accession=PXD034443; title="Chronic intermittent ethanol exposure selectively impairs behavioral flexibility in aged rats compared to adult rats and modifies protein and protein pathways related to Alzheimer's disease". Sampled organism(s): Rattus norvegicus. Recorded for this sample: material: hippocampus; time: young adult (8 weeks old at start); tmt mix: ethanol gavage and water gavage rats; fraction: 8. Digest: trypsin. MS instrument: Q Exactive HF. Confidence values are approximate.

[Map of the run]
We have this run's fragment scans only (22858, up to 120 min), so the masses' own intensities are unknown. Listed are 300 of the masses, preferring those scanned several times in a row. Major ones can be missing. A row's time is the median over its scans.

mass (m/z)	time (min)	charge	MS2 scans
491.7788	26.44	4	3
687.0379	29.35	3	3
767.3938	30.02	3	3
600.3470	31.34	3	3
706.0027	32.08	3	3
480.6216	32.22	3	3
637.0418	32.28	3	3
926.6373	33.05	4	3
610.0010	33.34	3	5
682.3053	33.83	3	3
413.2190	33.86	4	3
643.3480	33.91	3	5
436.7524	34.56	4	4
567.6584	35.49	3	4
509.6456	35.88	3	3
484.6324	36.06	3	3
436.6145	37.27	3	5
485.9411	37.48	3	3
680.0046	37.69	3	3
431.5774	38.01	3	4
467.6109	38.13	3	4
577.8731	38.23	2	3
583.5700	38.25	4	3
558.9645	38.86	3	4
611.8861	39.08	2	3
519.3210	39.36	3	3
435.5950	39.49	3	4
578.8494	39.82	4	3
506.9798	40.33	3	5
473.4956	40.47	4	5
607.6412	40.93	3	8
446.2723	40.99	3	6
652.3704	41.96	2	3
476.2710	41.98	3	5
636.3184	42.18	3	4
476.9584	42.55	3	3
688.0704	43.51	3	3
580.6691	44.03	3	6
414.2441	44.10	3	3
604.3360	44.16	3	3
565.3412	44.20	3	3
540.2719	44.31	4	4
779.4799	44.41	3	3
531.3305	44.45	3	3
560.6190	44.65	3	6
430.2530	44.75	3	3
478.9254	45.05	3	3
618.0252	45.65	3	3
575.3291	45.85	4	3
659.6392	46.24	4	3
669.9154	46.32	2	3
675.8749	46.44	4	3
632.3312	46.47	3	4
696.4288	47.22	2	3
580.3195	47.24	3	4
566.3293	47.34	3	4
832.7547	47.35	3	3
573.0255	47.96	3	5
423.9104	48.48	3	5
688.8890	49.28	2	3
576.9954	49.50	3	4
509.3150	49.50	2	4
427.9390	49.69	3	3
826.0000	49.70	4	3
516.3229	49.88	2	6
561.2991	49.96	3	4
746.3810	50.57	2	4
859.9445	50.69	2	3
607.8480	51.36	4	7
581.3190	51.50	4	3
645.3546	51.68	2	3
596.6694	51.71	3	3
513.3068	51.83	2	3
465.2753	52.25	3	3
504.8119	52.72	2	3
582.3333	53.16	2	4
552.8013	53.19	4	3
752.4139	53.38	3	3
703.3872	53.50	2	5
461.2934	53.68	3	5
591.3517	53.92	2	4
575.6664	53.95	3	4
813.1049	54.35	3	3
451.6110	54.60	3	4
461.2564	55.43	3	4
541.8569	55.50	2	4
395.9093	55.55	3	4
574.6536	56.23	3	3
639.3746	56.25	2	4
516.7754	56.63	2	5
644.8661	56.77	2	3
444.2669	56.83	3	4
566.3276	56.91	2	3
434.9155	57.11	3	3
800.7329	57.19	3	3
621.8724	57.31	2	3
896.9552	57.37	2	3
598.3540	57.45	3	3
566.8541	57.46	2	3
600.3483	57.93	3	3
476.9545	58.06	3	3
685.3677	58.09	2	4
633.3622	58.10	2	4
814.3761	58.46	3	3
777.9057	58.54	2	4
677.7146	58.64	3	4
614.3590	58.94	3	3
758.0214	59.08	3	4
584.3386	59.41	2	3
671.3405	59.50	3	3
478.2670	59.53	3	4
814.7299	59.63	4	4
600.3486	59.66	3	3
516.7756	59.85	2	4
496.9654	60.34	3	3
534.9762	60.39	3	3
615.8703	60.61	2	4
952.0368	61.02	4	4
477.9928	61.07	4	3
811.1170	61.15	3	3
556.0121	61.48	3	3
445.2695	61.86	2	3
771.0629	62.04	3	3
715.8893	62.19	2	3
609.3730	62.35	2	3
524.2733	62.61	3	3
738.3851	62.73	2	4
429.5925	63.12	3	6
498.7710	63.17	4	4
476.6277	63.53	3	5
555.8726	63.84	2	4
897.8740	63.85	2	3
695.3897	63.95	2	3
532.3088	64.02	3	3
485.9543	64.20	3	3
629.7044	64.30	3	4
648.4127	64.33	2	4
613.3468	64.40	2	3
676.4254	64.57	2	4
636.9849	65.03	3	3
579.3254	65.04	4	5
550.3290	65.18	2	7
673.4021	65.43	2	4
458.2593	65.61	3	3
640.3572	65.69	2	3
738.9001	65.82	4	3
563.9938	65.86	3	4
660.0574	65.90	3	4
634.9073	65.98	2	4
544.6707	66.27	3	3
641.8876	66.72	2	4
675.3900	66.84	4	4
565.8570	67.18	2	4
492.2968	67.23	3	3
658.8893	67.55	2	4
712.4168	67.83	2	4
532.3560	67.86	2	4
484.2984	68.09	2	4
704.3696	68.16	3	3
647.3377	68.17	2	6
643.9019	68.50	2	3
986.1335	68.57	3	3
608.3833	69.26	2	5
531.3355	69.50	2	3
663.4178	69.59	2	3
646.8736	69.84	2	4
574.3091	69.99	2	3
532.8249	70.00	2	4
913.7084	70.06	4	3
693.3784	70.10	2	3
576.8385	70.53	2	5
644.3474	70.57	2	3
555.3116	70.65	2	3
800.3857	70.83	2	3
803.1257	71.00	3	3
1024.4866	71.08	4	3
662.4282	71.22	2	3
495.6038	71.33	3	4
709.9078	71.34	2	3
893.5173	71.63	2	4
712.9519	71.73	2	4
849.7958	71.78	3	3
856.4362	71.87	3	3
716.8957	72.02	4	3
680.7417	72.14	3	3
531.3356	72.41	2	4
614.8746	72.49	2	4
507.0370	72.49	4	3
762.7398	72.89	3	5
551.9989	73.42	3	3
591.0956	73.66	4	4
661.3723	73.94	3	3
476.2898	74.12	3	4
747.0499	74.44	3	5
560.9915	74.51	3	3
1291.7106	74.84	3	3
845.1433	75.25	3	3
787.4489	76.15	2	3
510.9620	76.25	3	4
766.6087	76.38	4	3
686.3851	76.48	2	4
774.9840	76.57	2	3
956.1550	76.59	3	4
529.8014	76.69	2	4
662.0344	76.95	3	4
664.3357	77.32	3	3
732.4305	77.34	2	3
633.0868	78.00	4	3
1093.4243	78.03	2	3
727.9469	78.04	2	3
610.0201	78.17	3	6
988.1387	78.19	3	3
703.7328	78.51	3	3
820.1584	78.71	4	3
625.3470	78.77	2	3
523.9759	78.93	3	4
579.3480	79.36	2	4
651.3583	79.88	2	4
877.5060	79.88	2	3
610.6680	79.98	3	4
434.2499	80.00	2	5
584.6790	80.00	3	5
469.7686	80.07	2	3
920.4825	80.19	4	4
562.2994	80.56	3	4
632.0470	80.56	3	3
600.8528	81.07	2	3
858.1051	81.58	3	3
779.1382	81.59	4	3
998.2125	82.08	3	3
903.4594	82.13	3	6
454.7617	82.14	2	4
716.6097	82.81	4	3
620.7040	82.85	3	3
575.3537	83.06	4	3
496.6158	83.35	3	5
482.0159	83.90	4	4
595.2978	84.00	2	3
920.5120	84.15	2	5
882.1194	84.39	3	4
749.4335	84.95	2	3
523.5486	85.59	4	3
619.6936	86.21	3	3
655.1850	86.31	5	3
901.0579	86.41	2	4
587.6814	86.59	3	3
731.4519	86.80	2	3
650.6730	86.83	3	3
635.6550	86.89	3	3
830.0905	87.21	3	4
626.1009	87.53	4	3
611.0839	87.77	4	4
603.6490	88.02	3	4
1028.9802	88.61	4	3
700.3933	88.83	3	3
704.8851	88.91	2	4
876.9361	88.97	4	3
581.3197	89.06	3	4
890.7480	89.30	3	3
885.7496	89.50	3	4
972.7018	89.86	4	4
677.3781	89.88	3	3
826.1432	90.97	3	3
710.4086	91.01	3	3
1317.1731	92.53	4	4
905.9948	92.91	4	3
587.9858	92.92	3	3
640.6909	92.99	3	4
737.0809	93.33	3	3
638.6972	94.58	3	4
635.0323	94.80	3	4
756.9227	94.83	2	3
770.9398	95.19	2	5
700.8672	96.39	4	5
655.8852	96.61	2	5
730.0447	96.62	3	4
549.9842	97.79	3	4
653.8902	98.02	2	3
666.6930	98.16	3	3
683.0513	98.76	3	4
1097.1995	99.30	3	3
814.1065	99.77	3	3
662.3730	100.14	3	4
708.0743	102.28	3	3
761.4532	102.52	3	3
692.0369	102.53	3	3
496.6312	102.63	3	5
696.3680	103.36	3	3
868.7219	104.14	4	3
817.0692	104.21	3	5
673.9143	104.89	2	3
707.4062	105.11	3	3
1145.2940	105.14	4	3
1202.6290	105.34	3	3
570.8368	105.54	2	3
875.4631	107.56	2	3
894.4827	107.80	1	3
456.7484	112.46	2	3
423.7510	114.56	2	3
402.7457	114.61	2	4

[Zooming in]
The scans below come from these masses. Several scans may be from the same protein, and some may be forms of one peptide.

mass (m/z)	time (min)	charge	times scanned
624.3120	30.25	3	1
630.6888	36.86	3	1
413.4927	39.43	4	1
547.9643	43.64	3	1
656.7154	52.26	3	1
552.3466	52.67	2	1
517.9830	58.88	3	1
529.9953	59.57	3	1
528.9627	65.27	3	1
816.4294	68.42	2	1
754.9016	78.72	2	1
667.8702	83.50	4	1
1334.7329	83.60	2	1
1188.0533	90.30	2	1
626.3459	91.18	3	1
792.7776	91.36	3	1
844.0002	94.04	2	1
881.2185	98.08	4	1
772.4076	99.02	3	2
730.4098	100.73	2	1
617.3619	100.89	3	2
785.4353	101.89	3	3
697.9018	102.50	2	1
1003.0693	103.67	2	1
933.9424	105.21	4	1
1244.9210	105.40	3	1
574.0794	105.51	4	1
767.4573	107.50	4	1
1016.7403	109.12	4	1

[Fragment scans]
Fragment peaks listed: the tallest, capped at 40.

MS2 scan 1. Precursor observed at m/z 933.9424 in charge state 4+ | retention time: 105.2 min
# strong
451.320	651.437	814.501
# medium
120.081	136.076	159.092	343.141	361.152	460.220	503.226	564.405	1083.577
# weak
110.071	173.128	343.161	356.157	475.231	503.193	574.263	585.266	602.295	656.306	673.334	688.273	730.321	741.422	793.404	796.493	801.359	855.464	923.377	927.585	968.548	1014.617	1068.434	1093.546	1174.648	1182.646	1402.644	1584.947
Assignment: SSWVMTC[Carbamidomethyl]AYAPSGNFVAC[Carbamidomethyl]GGLDNIC[Carbamidomethyl]SIYSLK[TMTpro]
Estimated confidence: 90%
From: Guanine nucleotide-binding protein G(I)/G(S)/G(T) subunit beta-2 (Gnb2, P54313)
Peak labels: 451.320 y1 +K[TMTpro], 564.405 y2 +L, 651.437 y3 +S, 814.501 y4 +Y, 927.585 y5 +I, 1014.617 y6 +S, 1174.648 y7 +C[Carbamidomethyl], 361.152 b3 +SSW, 460.220 b4 +V, 923.377 b8, 796.493 y4-H2O, 343.141 b3-H2O, 1068.434 b9-H2O, 343.161 int. LDN, 356.157 int. PSGN, 503.193 int. DNIC[Carbamidomethyl], 503.226 int. PSGNF, 602.295 int. PSGNFV, 120.081 Imm-F, 136.076 Imm-Y, 159.092 Imm-W

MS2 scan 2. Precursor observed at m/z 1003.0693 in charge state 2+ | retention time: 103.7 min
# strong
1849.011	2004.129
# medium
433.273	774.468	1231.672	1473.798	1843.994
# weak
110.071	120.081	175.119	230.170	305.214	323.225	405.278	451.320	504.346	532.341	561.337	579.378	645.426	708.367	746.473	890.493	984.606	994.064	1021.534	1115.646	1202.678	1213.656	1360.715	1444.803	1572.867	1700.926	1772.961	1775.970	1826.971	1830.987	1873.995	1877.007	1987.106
Assignment: [TMTpro]-QVLEPLMSLEVTVSR
Estimated confidence: 99%
From: Ribosome-releasing factor 2, mitochondrial (Gfm2, Q5BJP6)
Peak labels: 175.119 y1 +R, 561.337 y5, 890.493 y8 +SLE, 1021.534 y9 +M, 1231.672 y11 +PL, 1360.715 y12 +E, 1473.798 y13 +L, 1572.867 y14 +V, 433.273 b1 +[TMTpro]-Q, 532.341 b2 +V, 645.426 b3 +L, 774.468 b4 +E, 984.606 b6 +PL, 1115.646 b7 +M, 1202.678 b8 +S, 1444.803 b10 +LE, 1213.656 y11-H2O, 405.278 a1, 504.346 a2, 746.473 a4, 994.064 parent-H2O++, 305.214 whole tag

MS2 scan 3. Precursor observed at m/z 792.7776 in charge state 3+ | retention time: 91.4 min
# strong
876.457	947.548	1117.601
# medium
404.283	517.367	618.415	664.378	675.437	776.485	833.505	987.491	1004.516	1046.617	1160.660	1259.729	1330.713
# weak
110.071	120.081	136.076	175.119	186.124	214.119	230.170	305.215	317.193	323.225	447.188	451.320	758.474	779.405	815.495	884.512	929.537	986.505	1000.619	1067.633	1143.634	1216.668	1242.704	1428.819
Assignment: [TMTpro]-VLTGTGNVNVIQPDYAIAAR
Estimated confidence: 99%
From: Mitochondrial GTPase 1 (Mtg1, E9PTB3)
Peak labels: 175.119 y1 +R, 317.193 y3 +AA, 664.378 y6 +YAI, 779.405 y7 +D, 876.457 y8 +P, 1004.516 y9 +Q, 1117.601 y10 +I, 1216.668 y11 +V, 1330.713 y12 +N, 404.283 b1 +[TMTpro]-V, 517.367 b2 +L, 618.415 b3 +T, 675.437 b4 +G, 776.485 b5 +T, 833.505 b6 +G, 947.548 b7 +N, 1046.617 b8 +V, 1160.660 b9 +N, 1259.729 b10 +V, 986.505 y9-H2O, 987.491 y9-NH3, 758.474 b5-H2O, 815.495 b6-H2O, 929.537 b7-H2O, 1143.634 b9-NH3, 1242.704 b10-NH3, 186.124 int. NV-CO, 214.119 int. NV, 447.188 int. PDYA, 136.076 Imm-Y, 305.215 whole tag

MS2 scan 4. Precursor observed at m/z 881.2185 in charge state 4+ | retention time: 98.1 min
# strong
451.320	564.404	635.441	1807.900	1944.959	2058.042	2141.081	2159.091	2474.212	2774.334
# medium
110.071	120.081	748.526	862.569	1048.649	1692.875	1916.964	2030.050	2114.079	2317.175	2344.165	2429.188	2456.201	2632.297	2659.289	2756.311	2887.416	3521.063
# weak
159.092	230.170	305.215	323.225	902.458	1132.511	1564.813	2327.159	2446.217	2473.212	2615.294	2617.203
Assignment: [TMTpro]-SFFTDDDK[TMTpro]QDHLTWEWNLAIK[TMTpro]
Estimated confidence: 99%
From: Rho GDP dissociation inhibitor beta (Arhgdib, A0A8I5ZXI2)
Peak labels: 451.320 y1 +K[TMTpro], 564.404 y2 +I, 635.441 y3 +A, 748.526 y4 +L, 862.569 y5 +N, 1048.649 y6 +W, 902.458 b5, 1132.511 b7 +DD, 1564.813 b8 +K[TMTpro], 1692.875 b9 +Q, 1807.900 b10 +D, 1944.959 b11 +H, 2058.042 b12 +L, 2159.091 b13 +T, 2474.212 b15 +WE, 2774.334 b17 +WN, 2887.416 b18 +L, 2141.081 b13-H2O, 2327.159 b14-H2O, 2456.201 b15-H2O, 2756.311 b17-H2O, 1916.964 a11, 2030.050 a12, 2446.217 a15, 110.071 Imm-H, 120.081 Imm-F, 159.092 Imm-W, 305.215 whole tag

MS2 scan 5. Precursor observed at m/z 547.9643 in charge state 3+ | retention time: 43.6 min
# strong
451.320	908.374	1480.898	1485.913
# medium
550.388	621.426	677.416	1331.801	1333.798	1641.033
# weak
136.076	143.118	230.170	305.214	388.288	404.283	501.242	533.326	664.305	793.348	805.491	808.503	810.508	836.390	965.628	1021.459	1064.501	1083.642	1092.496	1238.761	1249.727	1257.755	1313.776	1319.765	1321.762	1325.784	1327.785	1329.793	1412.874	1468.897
Assignment: SRQEYEDIAVK[TMTpro]
Estimated confidence: 99%
From: UDP-N-acetylglucosamine--peptide N-acetylglucosaminyltransferase 110 kDa subunit (Ogt, P56558)
Peak labels: 451.320 y1 +K[TMTpro], 550.388 y2 +V, 621.426 y3 +A, 501.242 b4, 664.305 b5 +Y, 793.348 b6 +E, 908.374 b7 +D, 1021.459 b8 +I, 1092.496 b9 +A, 1064.501 a9, 136.076 Imm-Y, 305.214 whole tag

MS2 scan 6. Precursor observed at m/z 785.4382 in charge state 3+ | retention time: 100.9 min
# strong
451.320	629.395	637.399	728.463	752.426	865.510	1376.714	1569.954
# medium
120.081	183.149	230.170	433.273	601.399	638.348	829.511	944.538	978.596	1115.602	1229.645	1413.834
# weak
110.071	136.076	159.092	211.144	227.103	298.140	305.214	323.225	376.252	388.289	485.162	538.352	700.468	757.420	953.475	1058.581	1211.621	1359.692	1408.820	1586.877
Assignment: [TMTpro]-AGPVVTDNGNFILDWK[TMTpro]
Estimated confidence: 99%
From: Ribose-5-phosphate isomerase (Rpia, D4A7L6)
Peak labels: 451.320 y1 +K[TMTpro], 637.399 y2 +W, 752.426 y3 +D, 865.510 y4 +L, 978.596 y5 +I, 376.252 b1 +[TMTpro]-A, 433.273 b2 +G, 629.395 b4 +PV, 728.463 b5 +V, 829.511 b6 +T, 944.538 b7 +D, 1058.581 b8 +N, 1115.602 b9 +G, 1229.645 b10 +N, 1376.714 b11 +F, 1359.692 b11-NH3, 601.399 a4, 700.468 a5, 120.081 Imm-F, 159.092 Imm-W, 305.214 whole tag

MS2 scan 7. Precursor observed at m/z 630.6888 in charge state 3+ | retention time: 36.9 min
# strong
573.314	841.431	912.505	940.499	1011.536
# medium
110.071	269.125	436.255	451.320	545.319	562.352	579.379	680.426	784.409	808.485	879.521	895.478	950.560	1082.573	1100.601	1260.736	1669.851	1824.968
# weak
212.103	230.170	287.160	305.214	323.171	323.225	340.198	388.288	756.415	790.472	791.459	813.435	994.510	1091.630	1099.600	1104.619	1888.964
Assignment: [TMTpro]-MHPNGVAAQTQK[TMTpro]
Estimated confidence: 99%
From: Multiple PDZ domain protein (Mpdz, O55164)
Peak labels: 451.320 y1 +K[TMTpro], 579.379 y2 +Q, 680.426 y3 +T, 808.485 y4 +Q, 879.521 y5 +A, 950.560 y6 +A, 436.255 b1 +[TMTpro]-M, 573.314 b2 +H, 287.160 b2++, 784.409 b4 +PN, 841.431 b5 +G, 940.499 b6 +V, 1011.536 b7 +A, 1082.573 b8 +A, 562.352 y2-NH3, 790.472 y4-H2O, 791.459 y4-NH3, 994.510 b7-NH3, 545.319 a2, 756.415 a4, 813.435 a5, 912.505 a6, 212.103 int. PN, 269.125 int. PNG, 110.071 Imm-H, 305.214 whole tag

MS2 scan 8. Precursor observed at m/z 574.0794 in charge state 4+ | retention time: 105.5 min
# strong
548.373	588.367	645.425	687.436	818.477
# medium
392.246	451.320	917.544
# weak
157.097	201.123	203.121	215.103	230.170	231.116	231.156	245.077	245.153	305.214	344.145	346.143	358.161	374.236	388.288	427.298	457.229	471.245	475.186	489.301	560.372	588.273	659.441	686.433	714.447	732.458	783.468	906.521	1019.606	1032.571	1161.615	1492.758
Assignment: [TMTpro]-SPVVMVDEILSSSPPK[TMTpro]
Estimated confidence: 99%
From: Solute carrier family 24 member 4 (Slc24a4, A0A0G2K3S9)
Peak labels: 451.320 y1 +K[TMTpro], 548.373 y2 +P, 645.425 y3 +P, 732.458 y4 +S, 906.521 y6 +SS, 1019.606 y7 +L, 392.246 b1 +[TMTpro]-S, 489.301 b2 +P, 588.367 b3 +V, 687.436 b4 +V, 818.477 b5 +M, 917.544 b6 +V, 1032.571 b7 +D, 1161.615 b8 +E, 714.447 y4-H2O, 560.372 a3, 659.441 a4, 201.123 int. LS, 203.121 int. VM-CO, 215.103 int. VD, 231.116 int. VM, 245.077 int. DE, 344.145 int. VDE, 346.143 int. MVD, 358.161 int. DEI, 457.229 int. VDEI, 471.245 int. DEIL, 475.186 int. MVDE, 305.214 whole tag

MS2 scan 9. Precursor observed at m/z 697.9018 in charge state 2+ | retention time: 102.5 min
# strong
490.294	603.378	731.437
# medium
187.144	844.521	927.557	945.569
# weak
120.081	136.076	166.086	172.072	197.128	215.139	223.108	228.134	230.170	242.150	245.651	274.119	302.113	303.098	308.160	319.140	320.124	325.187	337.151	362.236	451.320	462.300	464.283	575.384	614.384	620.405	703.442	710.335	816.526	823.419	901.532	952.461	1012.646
Assignment: [TMTpro]-GQIQITINGF
Estimated confidence: 99%
From: UDP-N-acetylglucosamine--peptide N-acetylglucosaminyltransferase 110 kDa subunit (Ogt, P56558)
Peak labels: 166.086 y1 +F, 223.108 y2 +G, 337.151 y3 +N, 362.236 b1 +[TMTpro]-G, 490.294 b2 +Q, 603.378 b3 +I, 731.437 b4 +Q, 844.521 b5 +I, 945.569 b6 +T, 319.140 y3-H2O, 320.124 y3-NH3, 927.557 b6-H2O, 462.300 a2, 575.384 a3, 703.442 a4, 816.526 a5, 172.072 int. NG, 187.144 int. IT-CO, 197.128 int. IT-H2O, 215.139 int. IT, 228.134 int. IN, 242.150 int. QI, 120.081 Imm-F

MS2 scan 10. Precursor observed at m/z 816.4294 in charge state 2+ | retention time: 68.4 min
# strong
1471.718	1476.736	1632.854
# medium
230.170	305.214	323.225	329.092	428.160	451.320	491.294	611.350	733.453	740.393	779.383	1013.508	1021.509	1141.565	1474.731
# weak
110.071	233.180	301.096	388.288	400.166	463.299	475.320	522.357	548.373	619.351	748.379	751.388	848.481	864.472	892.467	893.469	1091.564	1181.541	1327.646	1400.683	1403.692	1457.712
Assignment: [TMTpro]-WQC[Carbamidomethyl]IEC[Carbamidomethyl]K[TMTpro]
Estimated confidence: 99%
From: Double PHD fingers 3 (Dpf3, A0A8I6AL27) (or a close relative)
Peak labels: 451.320 y1 +K[TMTpro], 611.350 y2 +C[Carbamidomethyl], 740.393 y3 +E, 1013.508 y5 +C[Carbamidomethyl]I, 1141.565 y6 +Q, 491.294 b1 +[TMTpro]-W, 619.351 b2 +Q, 779.383 b3 +C[Carbamidomethyl], 892.467 b4 +I, 1021.509 b5 +E, 1181.541 b6 +C[Carbamidomethyl], 463.299 a1, 751.388 a3, 864.472 a4, 305.214 whole tag

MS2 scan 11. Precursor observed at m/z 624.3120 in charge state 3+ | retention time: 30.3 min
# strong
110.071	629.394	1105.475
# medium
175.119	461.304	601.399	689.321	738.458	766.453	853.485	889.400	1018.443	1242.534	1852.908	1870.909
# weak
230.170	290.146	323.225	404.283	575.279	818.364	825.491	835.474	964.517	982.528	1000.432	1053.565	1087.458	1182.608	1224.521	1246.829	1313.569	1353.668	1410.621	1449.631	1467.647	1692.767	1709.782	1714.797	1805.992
Assignment: [TMTpro]-VGPAHSEAENGVEDR
Estimated confidence: 99%
From: GRAM domain containing 2B (Gramd2b, A0A0G2K8Q2)
Peak labels: 175.119 y1 +R, 290.146 y2 +D, 575.279 y5 +GVE, 689.321 y6 +N, 818.364 y7 +E, 889.400 y8 +A, 1018.443 y9 +E, 1105.475 y10 +S, 1242.534 y11 +H, 1313.569 y12 +A, 1410.621 y13 +P, 1467.647 y14 +G, 404.283 b1 +[TMTpro]-V, 461.304 b2 +G, 629.394 b4 +PA, 766.453 b5 +H, 853.485 b6 +S, 982.528 b7 +E, 1053.565 b8 +A, 1182.608 b9 +E, 1353.668 b11 +NG, 1000.432 y9-H2O, 1087.458 y10-H2O, 1224.521 y11-H2O, 1449.631 y14-H2O, 835.474 b6-H2O, 964.517 b7-H2O, 601.399 a4, 738.458 a5, 825.491 a6, 1870.909 parent, 110.071 Imm-H

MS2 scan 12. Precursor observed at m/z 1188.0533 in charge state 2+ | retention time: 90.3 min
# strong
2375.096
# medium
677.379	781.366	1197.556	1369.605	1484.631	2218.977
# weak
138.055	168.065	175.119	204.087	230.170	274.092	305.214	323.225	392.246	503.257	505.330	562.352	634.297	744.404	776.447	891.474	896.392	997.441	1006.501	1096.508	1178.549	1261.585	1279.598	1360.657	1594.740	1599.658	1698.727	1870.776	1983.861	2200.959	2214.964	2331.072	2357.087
Assignment: [TMTpro]-SLGDVDDGDTVTDFMAQER
Estimated confidence: 99%
From: Ribosome-releasing factor 2, mitochondrial (Gfm2, Q5BJP6)
Peak labels: 175.119 y1 +R, 503.257 y4 +AQE, 634.297 y5 +M, 781.366 y6 +F, 896.392 y7 +D, 997.441 y8 +T, 1096.508 y9 +V, 1197.556 y10 +T, 1369.605 y12 +GD, 1484.631 y13 +D, 1599.658 y14 +D, 1698.727 y15 +V, 1870.776 y17 +GD, 1983.861 y18 +L, 392.246 b1 +[TMTpro]-S, 505.330 b2 +L, 562.352 b3 +G, 677.379 b4 +D, 776.447 b5 +V, 891.474 b6 +D, 1006.501 b7 +D, 1178.549 b9 +GD, 1279.598 b10 +T, 1594.740 b13 +VTD, 1261.585 b10-H2O, 1360.657 b11-H2O, 2375.096 parent, 305.214 whole tag

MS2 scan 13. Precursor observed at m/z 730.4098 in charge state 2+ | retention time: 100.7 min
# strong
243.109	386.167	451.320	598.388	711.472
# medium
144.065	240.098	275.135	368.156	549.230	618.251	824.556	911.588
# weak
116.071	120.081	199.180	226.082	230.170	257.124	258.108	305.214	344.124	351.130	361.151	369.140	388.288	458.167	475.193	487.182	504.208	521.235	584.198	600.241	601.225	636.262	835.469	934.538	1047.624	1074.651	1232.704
Assignment: [Acetyl]-TNQYSILFK[TMTpro]
Estimated confidence: 99%
From: Superkiller complex protein 8 (Skic8, Q4V7A0)
Peak labels: 451.320 y1 +K[TMTpro], 598.388 y2 +F, 711.472 y3 +L, 824.556 y4 +I, 911.588 y5 +S, 1074.651 y6 +Y, 144.065 b1 +[Acetyl]-T, 258.108 b2 +N, 386.167 b3 +Q, 549.230 b4 +Y, 636.262 b5 +S, 240.098 b2-H2O, 368.156 b3-H2O, 369.140 b3-NH3, 618.251 b5-H2O, 116.071 a1, 521.235 a4, 243.109 int. NQ, 120.081 Imm-F, 305.214 whole tag

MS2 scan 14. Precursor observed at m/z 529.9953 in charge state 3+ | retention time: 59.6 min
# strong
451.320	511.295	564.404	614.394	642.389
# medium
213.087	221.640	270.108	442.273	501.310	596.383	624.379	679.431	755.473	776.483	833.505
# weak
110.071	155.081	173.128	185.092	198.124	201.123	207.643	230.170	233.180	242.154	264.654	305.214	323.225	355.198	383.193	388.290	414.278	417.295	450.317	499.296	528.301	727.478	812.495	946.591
Assignment: [TMTpro]-HSLIGPDIK[TMTpro]
Estimated confidence: 99%
From: Multiple PDZ domain protein (Mpdz, O55164)
Peak labels: 451.320 y1 +K[TMTpro], 564.404 y2 +I, 679.431 y3 +D, 776.483 y4 +P, 833.505 y5 +G, 946.591 y6 +I, 442.273 b1 +[TMTpro]-H, 221.640 b1++, 642.389 b3 +SL, 755.473 b4 +I, 812.495 b5 +G, 511.295 b2-H2O, 624.379 b3-H2O, 414.278 a1, 501.310 a2, 614.394 a3, 727.478 a4, 155.081 int. GP, 173.128 int. SL-CO, 185.092 int. PD-CO, 201.123 int. SL, 213.087 int. PD, 270.108 int. GPD, 383.193 int. IGPD, 110.071 Imm-H, 305.214 whole tag

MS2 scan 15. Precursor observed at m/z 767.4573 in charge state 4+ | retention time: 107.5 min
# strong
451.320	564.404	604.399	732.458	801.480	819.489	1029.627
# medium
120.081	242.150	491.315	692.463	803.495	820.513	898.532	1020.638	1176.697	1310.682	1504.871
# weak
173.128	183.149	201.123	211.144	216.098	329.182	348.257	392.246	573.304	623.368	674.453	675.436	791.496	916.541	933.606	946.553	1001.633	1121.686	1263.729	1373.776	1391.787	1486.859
Assignment: [TMTpro]-SVLQSPLFSQILSLQTSLQQLK[TMTpro]
Estimated confidence: 99%
From: Multiple PDZ domain protein (Mpdz, O55164)
Peak labels: 451.320 y1 +K[TMTpro], 564.404 y2 +L, 692.463 y3 +Q, 933.606 y5 +LQ, 1020.638 y6 +S, 1121.686 y7 +T, 392.246 b1 +[TMTpro]-S, 491.315 b2 +V, 604.399 b3 +L, 732.458 b4 +Q, 819.489 b5 +S, 916.541 b6 +P, 1029.627 b7 +L, 1176.697 b8 +F, 1263.729 b9 +S, 1391.787 b10 +Q, 1504.871 b11 +I, 674.453 y3-H2O, 675.436 y3-NH3, 803.495 y4-NH3, 801.480 b5-H2O, 898.532 b6-H2O, 1373.776 b10-H2O, 1486.859 b11-H2O, 791.496 a5, 1001.633 a7, 173.128 int. LS-CO, 183.149 int. PL-CO, 201.123 int. LS, 211.144 int. PL, 216.098 int. QS, 242.150 int. LQ, 329.182 int. LQS, 573.304 int. PLFSQ, 120.081 Imm-F

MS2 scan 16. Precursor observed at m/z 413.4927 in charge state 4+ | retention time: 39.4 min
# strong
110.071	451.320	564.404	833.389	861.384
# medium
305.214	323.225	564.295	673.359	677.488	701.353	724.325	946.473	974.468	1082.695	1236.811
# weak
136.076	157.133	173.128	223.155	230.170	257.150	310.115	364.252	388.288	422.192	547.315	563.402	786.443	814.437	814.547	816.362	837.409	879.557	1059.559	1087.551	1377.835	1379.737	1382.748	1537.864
Assignment: [TMTpro]-LC[Carbamidomethyl]SGDHILK[TMTpro]
Estimated confidence: 99%
From: Multiple PDZ domain protein (Mpdz, O55164)
Peak labels: 451.320 y1 +K[TMTpro], 564.404 y2 +L, 677.488 y3 +I, 814.547 y4 +H, 837.409 b5, 974.468 b6 +H, 1087.551 b7 +I, 946.473 a6, 1059.559 a7, 310.115 int. GDH, 110.071 Imm-H, 305.214 whole tag

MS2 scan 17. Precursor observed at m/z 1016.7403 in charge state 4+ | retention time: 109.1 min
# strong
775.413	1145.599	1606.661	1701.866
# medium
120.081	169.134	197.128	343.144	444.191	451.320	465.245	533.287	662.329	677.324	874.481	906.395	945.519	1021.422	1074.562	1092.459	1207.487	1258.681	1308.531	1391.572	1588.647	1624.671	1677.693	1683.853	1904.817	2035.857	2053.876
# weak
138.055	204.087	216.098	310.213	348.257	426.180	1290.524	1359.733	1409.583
Assignment: [TMTpro]-C[Carbamidomethyl]PDGGDN[Deamidated]ADTTNTALNMPVIPMNTIAEAVIEMINR
Estimated confidence: 99%
From: UDP-N-acetylglucosamine--peptide N-acetylglucosaminyltransferase 110 kDa subunit (Ogt, P56558)
Peak labels: 533.287 y4, 662.329 y5 +E, 775.413 y6 +I, 874.481 y7 +V, 945.519 y8 +A, 1074.562 y9 +E, 1145.599 y10 +A, 1258.681 y11 +I, 1359.733 y12 +T, 1701.866 y15 +PMN, 465.245 b1 +[TMTpro]-C[Carbamidomethyl], 677.324 b3 +PD, 906.395 b6 +GGD, 1021.422 b7 +N[Deamidated], 1092.459 b8 +A, 1207.487 b9 +D, 1308.531 b10 +T, 1409.583 b11 +T, 1624.671 b13 +NT, 2053.876 b17, 1683.853 y15-H2O, 1290.524 b10-H2O, 1391.572 b11-H2O, 1606.661 b13-H2O, 1677.693 b14-H2O, 1904.817 b16-H2O, 2035.857 b17-H2O, 169.134 int. PV-CO, 197.128 int. PV, 216.098 int. TN, 310.213 int. PVI, 343.144 int. NMP, 444.191 int. PMNT

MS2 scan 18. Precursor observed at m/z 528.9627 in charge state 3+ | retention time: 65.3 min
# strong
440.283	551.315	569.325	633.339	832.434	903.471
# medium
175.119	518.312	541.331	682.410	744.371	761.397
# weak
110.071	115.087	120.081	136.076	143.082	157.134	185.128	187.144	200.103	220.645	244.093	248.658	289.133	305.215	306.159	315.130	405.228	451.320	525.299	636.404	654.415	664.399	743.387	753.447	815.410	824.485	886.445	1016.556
Assignment: [TMTpro]-YTLAAQDLVMR
Estimated confidence: 99%
From: Protein phosphatase 1H (Ppm1h, Q5M821)
Peak labels: 175.119 y1 +R, 306.159 y2 +M, 405.228 y3 +V, 518.312 y4 +L, 633.339 y5 +D, 761.397 y6 +Q, 832.434 y7 +A, 903.471 y8 +A, 1016.556 y9 +L, 569.325 b2 +[TMTpro]-YT, 682.410 b3 +L, 753.447 b4 +A, 824.485 b5 +A, 289.133 y2-NH3, 743.387 y6-H2O, 744.371 y6-NH3, 815.410 y7-NH3, 886.445 y8-NH3, 551.315 b2-H2O, 664.399 b3-H2O, 440.283 a1, 541.331 a2, 654.415 a3, 115.087 int. AA-CO, 143.082 int. AA, 157.134 int. LA-CO, 185.128 int. LA, 200.103 int. AQ, 244.093 int. QD, 315.130 int. AQD, 136.076 Imm-Y, 305.215 whole tag

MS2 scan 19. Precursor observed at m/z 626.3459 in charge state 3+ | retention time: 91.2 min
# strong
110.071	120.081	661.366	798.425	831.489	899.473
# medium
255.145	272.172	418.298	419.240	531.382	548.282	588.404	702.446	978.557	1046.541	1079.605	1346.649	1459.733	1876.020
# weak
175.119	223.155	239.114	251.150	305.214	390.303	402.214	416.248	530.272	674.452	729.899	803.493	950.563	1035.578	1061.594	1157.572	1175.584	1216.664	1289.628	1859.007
Assignment: [TMTpro]-LLGNEFTHLEFPR
Estimated confidence: 99%
From: Protein phosphatase 1H (Ppm1h, Q5M821)
Peak labels: 175.119 y1 +R, 272.172 y2 +P, 419.240 y3 +F, 548.282 y4 +E, 661.366 y5 +L, 798.425 y6 +H, 899.473 y7 +T, 1046.541 y8 +F, 1175.584 y9 +E, 1289.628 y10 +N, 1346.649 y11 +G, 1459.733 y12 +L, 418.298 b1 +[TMTpro]-L, 531.382 b2 +L, 588.404 b3 +G, 702.446 b4 +N, 831.489 b5 +E, 978.557 b6 +F, 1079.605 b7 +T, 1216.664 b8 +H, 729.899 b10++ +LE, 255.145 y2-NH3, 402.214 y3-NH3, 530.272 y4-H2O, 1157.572 y9-H2O, 1061.594 b7-H2O, 390.303 a1, 674.452 a4, 803.493 a5, 950.563 a6, 223.155 int. HL-CO, 239.114 int. TH, 251.150 int. HL, 110.071 Imm-H, 120.081 Imm-F, 305.214 whole tag

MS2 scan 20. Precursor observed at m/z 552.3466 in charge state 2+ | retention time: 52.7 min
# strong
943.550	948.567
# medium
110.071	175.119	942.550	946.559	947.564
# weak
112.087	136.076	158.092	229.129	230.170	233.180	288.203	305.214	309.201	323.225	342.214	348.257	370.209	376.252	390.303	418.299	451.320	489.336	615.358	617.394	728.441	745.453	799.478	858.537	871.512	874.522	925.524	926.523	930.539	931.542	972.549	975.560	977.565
Assignment: [TMTpro]-ALQQLAR
Estimated confidence: 99%
From: Leucine zipper putative tumor suppressor 1 (Lzts1, Q8CFC9)
Peak labels: 175.119 y1 +R, 615.358 y5, 728.441 y6 +L, 376.252 b1 +[TMTpro]-A, 489.336 b2 +L, 617.394 b3 +Q, 745.453 b4 +Q, 858.537 b5 +L, 158.092 y1-NH3, 229.129 y2-NH3, 342.214 y3-NH3, 348.257 a1, 112.087 Imm-R-NH3, 305.214 whole tag

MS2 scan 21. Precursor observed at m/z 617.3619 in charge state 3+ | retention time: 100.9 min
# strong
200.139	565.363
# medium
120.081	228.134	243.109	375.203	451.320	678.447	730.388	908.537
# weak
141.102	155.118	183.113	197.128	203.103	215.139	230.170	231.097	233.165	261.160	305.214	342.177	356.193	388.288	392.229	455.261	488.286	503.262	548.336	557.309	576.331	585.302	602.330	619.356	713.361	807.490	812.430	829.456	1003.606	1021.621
Assignment: NIFLNQVLTEINK[TMTpro]
Estimated confidence: 99%
From: Exocyst complex component 4 (Exoc4, Q62824)
Peak labels: 451.320 y1 +K[TMTpro], 565.363 y2 +N, 678.447 y3 +I, 807.490 y4 +E, 908.537 y5 +T, 1021.621 y6 +L, 228.134 b2 +NI, 375.203 b3 +F, 488.286 b4 +L, 602.330 b5 +N, 730.388 b6 +Q, 829.456 b7 +V, 548.336 y2-NH3, 1003.606 y6-H2O, 585.302 b5-NH3, 713.361 b6-NH3, 812.430 b7-NH3, 200.139 a2, 197.128 int. LT-H2O, 203.103 int. TE-CO, 215.139 int. LT, 231.097 int. TE, 233.165 int. IF-CO, 243.109 int. NQ, 261.160 int. IF, 342.177 int. NQV, 356.193 int. LNQ, 455.261 int. LNQV, 503.262 int. FLNQ, 120.081 Imm-F, 305.214 whole tag

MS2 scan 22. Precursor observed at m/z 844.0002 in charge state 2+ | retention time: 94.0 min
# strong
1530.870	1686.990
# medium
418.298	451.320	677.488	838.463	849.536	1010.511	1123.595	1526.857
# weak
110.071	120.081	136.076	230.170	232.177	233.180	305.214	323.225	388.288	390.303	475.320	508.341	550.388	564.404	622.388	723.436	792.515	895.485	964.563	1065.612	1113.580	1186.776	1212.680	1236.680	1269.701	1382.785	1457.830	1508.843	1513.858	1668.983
Assignment: [TMTpro]-LGFTDGDLLK[TMTpro]
Estimated confidence: 99%
From: Glutamate receptor 2 (Gria2, P19491)
Peak labels: 451.320 y1 +K[TMTpro], 564.404 y2 +L, 677.488 y3 +L, 792.515 y4 +D, 849.536 y5 +G, 964.563 y6 +D, 1065.612 y7 +T, 1212.680 y8 +F, 1269.701 y9 +G, 418.298 b1 +[TMTpro]-L, 475.320 b2 +G, 622.388 b3 +F, 723.436 b4 +T, 838.463 b5 +D, 895.485 b6 +G, 1010.511 b7 +D, 1123.595 b8 +L, 1236.680 b9 +L, 390.303 a1, 1686.990 parent, 120.081 Imm-F, 305.214 whole tag

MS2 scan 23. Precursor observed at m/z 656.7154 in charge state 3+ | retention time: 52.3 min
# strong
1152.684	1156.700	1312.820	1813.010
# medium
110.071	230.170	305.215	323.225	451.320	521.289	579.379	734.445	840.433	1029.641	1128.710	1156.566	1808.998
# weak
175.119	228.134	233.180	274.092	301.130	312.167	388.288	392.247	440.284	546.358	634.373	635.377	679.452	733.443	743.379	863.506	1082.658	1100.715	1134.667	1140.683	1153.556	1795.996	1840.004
Assignment: [TMTpro]-ARPVSLTVPSQAGAPGR
Estimated confidence: 90%
From: Voltage-dependent L-type calcium channel subunit alpha-1C (Cacna1c, P22002)
Peak labels: 175.119 y1 +R, 743.379 y8, 840.433 y9 +P, 1029.641 b7, 1128.710 b8 +V, 312.167 y3-NH3, 1100.715 a8, 305.215 whole tag

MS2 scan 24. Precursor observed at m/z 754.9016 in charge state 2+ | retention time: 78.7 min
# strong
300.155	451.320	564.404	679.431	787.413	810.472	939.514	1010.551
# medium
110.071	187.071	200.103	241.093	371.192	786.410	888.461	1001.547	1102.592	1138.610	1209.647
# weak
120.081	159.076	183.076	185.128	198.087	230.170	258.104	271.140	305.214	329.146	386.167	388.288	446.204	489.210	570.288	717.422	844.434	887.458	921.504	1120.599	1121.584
Assignment: DAIAQAEMDLK[TMTpro]
Estimated confidence: 99%
From: Calcium uniporter protein (Mcu, A6K3V1)
Peak labels: 451.320 y1 +K[TMTpro], 564.404 y2 +L, 679.431 y3 +D, 810.472 y4 +M, 939.514 y5 +E, 1010.551 y6 +A, 1138.610 y7 +Q, 1209.647 y8 +A, 187.071 b2 +DA, 300.155 b3 +I, 371.192 b4 +A, 570.288 b6 +QA, 921.504 y5-H2O, 1120.599 y7-H2O, 1121.584 y7-NH3, 159.076 a2, 185.128 int. AI, 200.103 int. AQ, 271.140 int. AQA, 329.146 int. QAE, 305.214 whole tag

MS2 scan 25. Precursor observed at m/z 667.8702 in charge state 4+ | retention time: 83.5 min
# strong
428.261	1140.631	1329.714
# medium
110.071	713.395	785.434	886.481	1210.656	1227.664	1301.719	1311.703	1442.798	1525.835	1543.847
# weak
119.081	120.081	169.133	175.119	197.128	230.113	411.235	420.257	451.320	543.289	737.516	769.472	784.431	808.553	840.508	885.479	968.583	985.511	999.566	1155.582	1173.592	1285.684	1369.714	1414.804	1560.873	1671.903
Assignment: [TMTpro]-K[TMTpro]AC[Carbamidomethyl]GDSTLTQITAGLDPVGR
Estimated confidence: 99%
From: Guanine nucleotide-binding protein G(I)/G(S)/G(T) subunit beta-2 (Gnb2, P54313)
Peak labels: 175.119 y1 +R, 428.261 y4 +PVG, 543.289 y5 +D, 713.395 y7 +GL, 784.431 y8 +A, 885.479 y9 +T, 737.516 b1 +[TMTpro]-K[TMTpro], 808.553 b2 +A, 968.583 b3 +C[Carbamidomethyl], 1140.631 b5 +GD, 1227.664 b6 +S, 411.235 y4-NH3, 169.133 int. PV-CO, 197.128 int. PV, 230.113 int. TQ

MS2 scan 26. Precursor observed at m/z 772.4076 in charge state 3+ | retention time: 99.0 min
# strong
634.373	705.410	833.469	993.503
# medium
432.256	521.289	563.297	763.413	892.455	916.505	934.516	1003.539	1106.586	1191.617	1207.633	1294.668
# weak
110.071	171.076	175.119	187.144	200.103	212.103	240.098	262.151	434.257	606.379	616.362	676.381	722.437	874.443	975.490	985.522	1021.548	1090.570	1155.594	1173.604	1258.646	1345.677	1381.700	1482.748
Assignment: [TMTpro]-ESLAQTSSTITESLMGISR
Estimated confidence: 99%
From: Vesicle transport protein SEC20 (Bnip1, Q8VHI8)
Peak labels: 175.119 y1 +R, 262.151 y2 +S, 432.256 y4 +GI, 563.297 y5 +M, 676.381 y6 +L, 763.413 y7 +S, 892.455 y8 +E, 993.503 y9 +T, 1106.586 y10 +I, 1207.633 y11 +T, 1294.668 y12 +S, 1381.700 y13 +S, 1482.748 y14 +T, 434.257 b1 +[TMTpro]-E, 521.289 b2 +S, 634.373 b3 +L, 705.410 b4 +A, 833.469 b5 +Q, 934.516 b6 +T, 1021.548 b7 +S, 874.443 y8-H2O, 975.490 y9-H2O, 616.362 b3-H2O, 916.505 b6-H2O, 1003.539 b7-H2O, 1090.570 b8-H2O, 1191.617 b9-H2O, 606.379 a3, 200.103 int. AQ

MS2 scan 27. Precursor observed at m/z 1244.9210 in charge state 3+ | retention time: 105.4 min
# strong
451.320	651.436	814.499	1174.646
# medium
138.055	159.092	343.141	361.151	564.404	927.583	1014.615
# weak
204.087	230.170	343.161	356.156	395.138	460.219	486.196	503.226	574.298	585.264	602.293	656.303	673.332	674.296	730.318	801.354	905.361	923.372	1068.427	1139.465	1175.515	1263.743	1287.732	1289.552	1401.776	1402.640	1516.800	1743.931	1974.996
The same neutral mass as scan 1, at another charge and at about the same time. The peaks in common include scan 1's b8, y1, y2, y3, y4, y5, y6 and y7.
Assignment: SSWVMTC[Carbamidomethyl]AYAPSGNFVAC[Carbamidomethyl]GGLDNIC[Carbamidomethyl]SIYSLK[TMTpro]
Estimated confidence: 99%
From: Guanine nucleotide-binding protein G(I)/G(S)/G(T) subunit beta-2 (Gnb2, P54313)
Peak labels: 451.320 y1 +K[TMTpro], 564.404 y2 +L, 651.436 y3 +S, 814.499 y4 +Y, 927.583 y5 +I, 1014.615 y6 +S, 1174.646 y7 +C[Carbamidomethyl], 1287.732 y8 +I, 1401.776 y9 +N, 1516.800 y10 +D, 1743.931 y13 +GGL, 1974.996 y15 +AC[Carbamidomethyl], 361.151 b3 +SSW, 460.219 b4 +V, 923.372 b8, 343.141 b3-H2O, 674.296 b6-H2O, 905.361 b8-H2O, 1068.427 b9-H2O, 1139.465 b10-H2O, 343.161 int. LDN, 356.156 int. PSGN, 395.138 int. C[Carbamidomethyl]AY, 503.226 int. PSGNF, 602.293 int. PSGNFV, 159.092 Imm-W

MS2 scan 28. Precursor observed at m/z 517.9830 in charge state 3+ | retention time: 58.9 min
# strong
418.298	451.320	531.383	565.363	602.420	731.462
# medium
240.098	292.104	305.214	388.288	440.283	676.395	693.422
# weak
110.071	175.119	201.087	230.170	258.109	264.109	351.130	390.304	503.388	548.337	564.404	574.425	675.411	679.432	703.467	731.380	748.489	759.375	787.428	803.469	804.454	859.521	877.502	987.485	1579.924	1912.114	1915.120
Assignment: [TMTpro]-LLAEQQNK[TMTpro]
Estimated confidence: 99%
From: Similar to human chromosome 9 open reading frame 78 (C3h9orf78, D3ZKZ0)
Peak labels: 451.320 y1 +K[TMTpro], 565.363 y2 +N, 693.422 y3 +Q, 418.298 b1 +[TMTpro]-L, 531.383 b2 +L, 602.420 b3 +A, 731.462 b4 +E, 859.521 b5 +Q, 548.337 y2-NH3, 675.411 y3-H2O, 676.395 y3-NH3, 803.469 y4-H2O, 804.454 y4-NH3, 390.304 a1, 503.388 a2, 574.425 a3, 703.467 a4, 201.087 int. AE, 240.098 int. EQ-H2O, 258.109 int. EQ, 305.214 whole tag

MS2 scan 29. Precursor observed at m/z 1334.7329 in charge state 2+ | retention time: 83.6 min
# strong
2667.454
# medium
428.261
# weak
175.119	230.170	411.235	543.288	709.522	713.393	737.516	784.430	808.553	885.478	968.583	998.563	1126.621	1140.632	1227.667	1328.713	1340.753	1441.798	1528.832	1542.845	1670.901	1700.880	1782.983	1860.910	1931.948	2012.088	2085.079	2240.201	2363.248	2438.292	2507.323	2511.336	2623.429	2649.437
Same neutral mass as scan 25, at another charge and at about the same time. Recurring here: scan 25's b5, b6, y1, y4, y5, y7, y8 and y9.
Assignment: [TMTpro]-K[TMTpro]AC[Carbamidomethyl]GDSTLTQITAGLDPVGR
Estimated confidence: 99%
From: Guanine nucleotide-binding protein G(I)/G(S)/G(T) subunit beta-2 (Gnb2, P54313)
Peak labels: 175.119 y1 +R, 428.261 y4 +PVG, 543.288 y5 +D, 713.393 y7 +GL, 784.430 y8 +A, 885.478 y9 +T, 998.563 y10 +I, 1126.621 y11 +Q, 1340.753 y13 +LT, 1528.832 y15 +ST, 1700.880 y17 +GD, 1860.910 y18 +C[Carbamidomethyl], 1931.948 y19 +A, 737.516 b1 +[TMTpro]-K[TMTpro], 808.553 b2 +A, 968.583 b3 +C[Carbamidomethyl], 1140.632 b5 +GD, 1227.667 b6 +S, 1328.713 b7 +T, 1441.798 b8 +L, 1542.845 b9 +T, 1670.901 b10 +Q, 411.235 y4-NH3, 709.522 a1

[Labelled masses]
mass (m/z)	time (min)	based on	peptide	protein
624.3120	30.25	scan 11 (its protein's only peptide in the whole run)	[TMTpro]-VGPAHSEAENGVEDR	Gramd2b (rests on one peptide)
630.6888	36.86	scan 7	[TMTpro]-MHPNGVAAQTQK[TMTpro]	Mpdz
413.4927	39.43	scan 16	[TMTpro]-LC[Carbamidomethyl]SGDHILK[TMTpro]	Mpdz
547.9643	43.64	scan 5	SRQEYEDIAVK[TMTpro]	Ogt
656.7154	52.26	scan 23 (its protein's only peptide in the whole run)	[TMTpro]-ARPVSLTVPSQAGAPGR	Cacna1c (rests on one peptide)
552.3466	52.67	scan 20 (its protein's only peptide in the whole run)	[TMTpro]-ALQQLAR	Lzts1 (rests on one peptide)
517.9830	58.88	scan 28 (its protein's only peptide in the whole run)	[TMTpro]-LLAEQQNK[TMTpro]	C3h9orf78 (rests on one peptide)
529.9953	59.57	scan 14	[TMTpro]-HSLIGPDIK[TMTpro]	Mpdz
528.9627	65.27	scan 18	[TMTpro]-YTLAAQDLVMR	Ppm1h
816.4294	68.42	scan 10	[TMTpro]-WQC[Carbamidomethyl]IEC[Carbamidomethyl]K[TMTpro]	Dpf3 (or a close relative)
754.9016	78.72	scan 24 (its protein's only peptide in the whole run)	DAIAQAEMDLK[TMTpro]	Mcu (rests on one peptide)
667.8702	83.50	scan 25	[TMTpro]-K[TMTpro]AC[Carbamidomethyl]GDSTLTQITAGLDPVGR	Gnb2
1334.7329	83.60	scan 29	[TMTpro]-K[TMTpro]AC[Carbamidomethyl]GDSTLTQITAGLDPVGR	Gnb2
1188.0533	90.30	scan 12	[TMTpro]-SLGDVDDGDTVTDFMAQER	Gfm2
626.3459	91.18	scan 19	[TMTpro]-LLGNEFTHLEFPR	Ppm1h
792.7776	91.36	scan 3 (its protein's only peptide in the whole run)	[TMTpro]-VLTGTGNVNVIQPDYAIAAR	Mtg1 (rests on one peptide)
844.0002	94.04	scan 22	[TMTpro]-LGFTDGDLLK[TMTpro]	Gria2
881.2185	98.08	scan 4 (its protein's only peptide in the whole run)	[TMTpro]-SFFTDDDK[TMTpro]QDHLTWEWNLAIK[TMTpro]	Arhgdib (rests on one peptide)
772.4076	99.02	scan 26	[TMTpro]-ESLAQTSSTITESLMGISR	Bnip1
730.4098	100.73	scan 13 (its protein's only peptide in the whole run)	[Acetyl]-TNQYSILFK[TMTpro]	Skic8 (rests on one peptide)
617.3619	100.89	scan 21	NIFLNQVLTEINK[TMTpro]	Exoc4
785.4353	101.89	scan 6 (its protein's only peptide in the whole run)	[TMTpro]-AGPVVTDNGNFILDWK[TMTpro]	Rpia (rests on one peptide)
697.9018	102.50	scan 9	[TMTpro]-GQIQITINGF	Ogt
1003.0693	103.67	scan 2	[TMTpro]-QVLEPLMSLEVTVSR	Gfm2
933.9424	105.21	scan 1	SSWVMTC[Carbamidomethyl]AYAPSGNFVAC[Carbamidomethyl]GGLDNIC[Carbamidomethyl]SIYSLK[TMTpro]	Gnb2
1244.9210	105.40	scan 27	SSWVMTC[Carbamidomethyl]AYAPSGNFVAC[Carbamidomethyl]GGLDNIC[Carbamidomethyl]SIYSLK[TMTpro]	Gnb2
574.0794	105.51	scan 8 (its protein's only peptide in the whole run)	[TMTpro]-SPVVMVDEILSSSPPK[TMTpro]	Slc24a4 (rests on one peptide)
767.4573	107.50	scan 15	[TMTpro]-SVLQSPLFSQILSLQTSLQQLK[TMTpro]	Mpdz
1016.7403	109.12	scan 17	[TMTpro]-C[Carbamidomethyl]PDGGDN[Deamidated]ADTTNTALNMPVIPMNTIAEAVIEMINR	Ogt

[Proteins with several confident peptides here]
- Scans 1, 25, 27 and 29: 2 peptides of Guanine nucleotide-binding protein G(I)/G(S)/G(T) subunit beta-2 (Gnb2, P54313). These scans cover residues 23-42 and 97-127 of its 340 residues.
- Scans 2 and 12: 2 peptides of Ribosome-releasing factor 2, mitochondrial (Gfm2, Q5BJP6). These scans cover residues 99-117 and 681-695 of its 779 residues.
- Scans 5, 9 and 17: 3 peptides of UDP-N-acetylglucosamine--peptide N-acetylglucosaminyltransferase 110 kDa subunit (Ogt, P56558). These scans cover residues 748-792 and 962-972 of its 1036 residues.
- Scans 7, 14, 15 and 16: 4 peptides of Multiple PDZ domain protein (Mpdz, O55164). These scans cover residues 38-59, 297-305, 1064-1072 and 1879-1890 of its 2054 residues.
- Scans 18 and 19: 2 peptides of Protein phosphatase 1H (Ppm1h, Q5M821). These scans cover residues 324-336 and 466-476 of its 513 residues.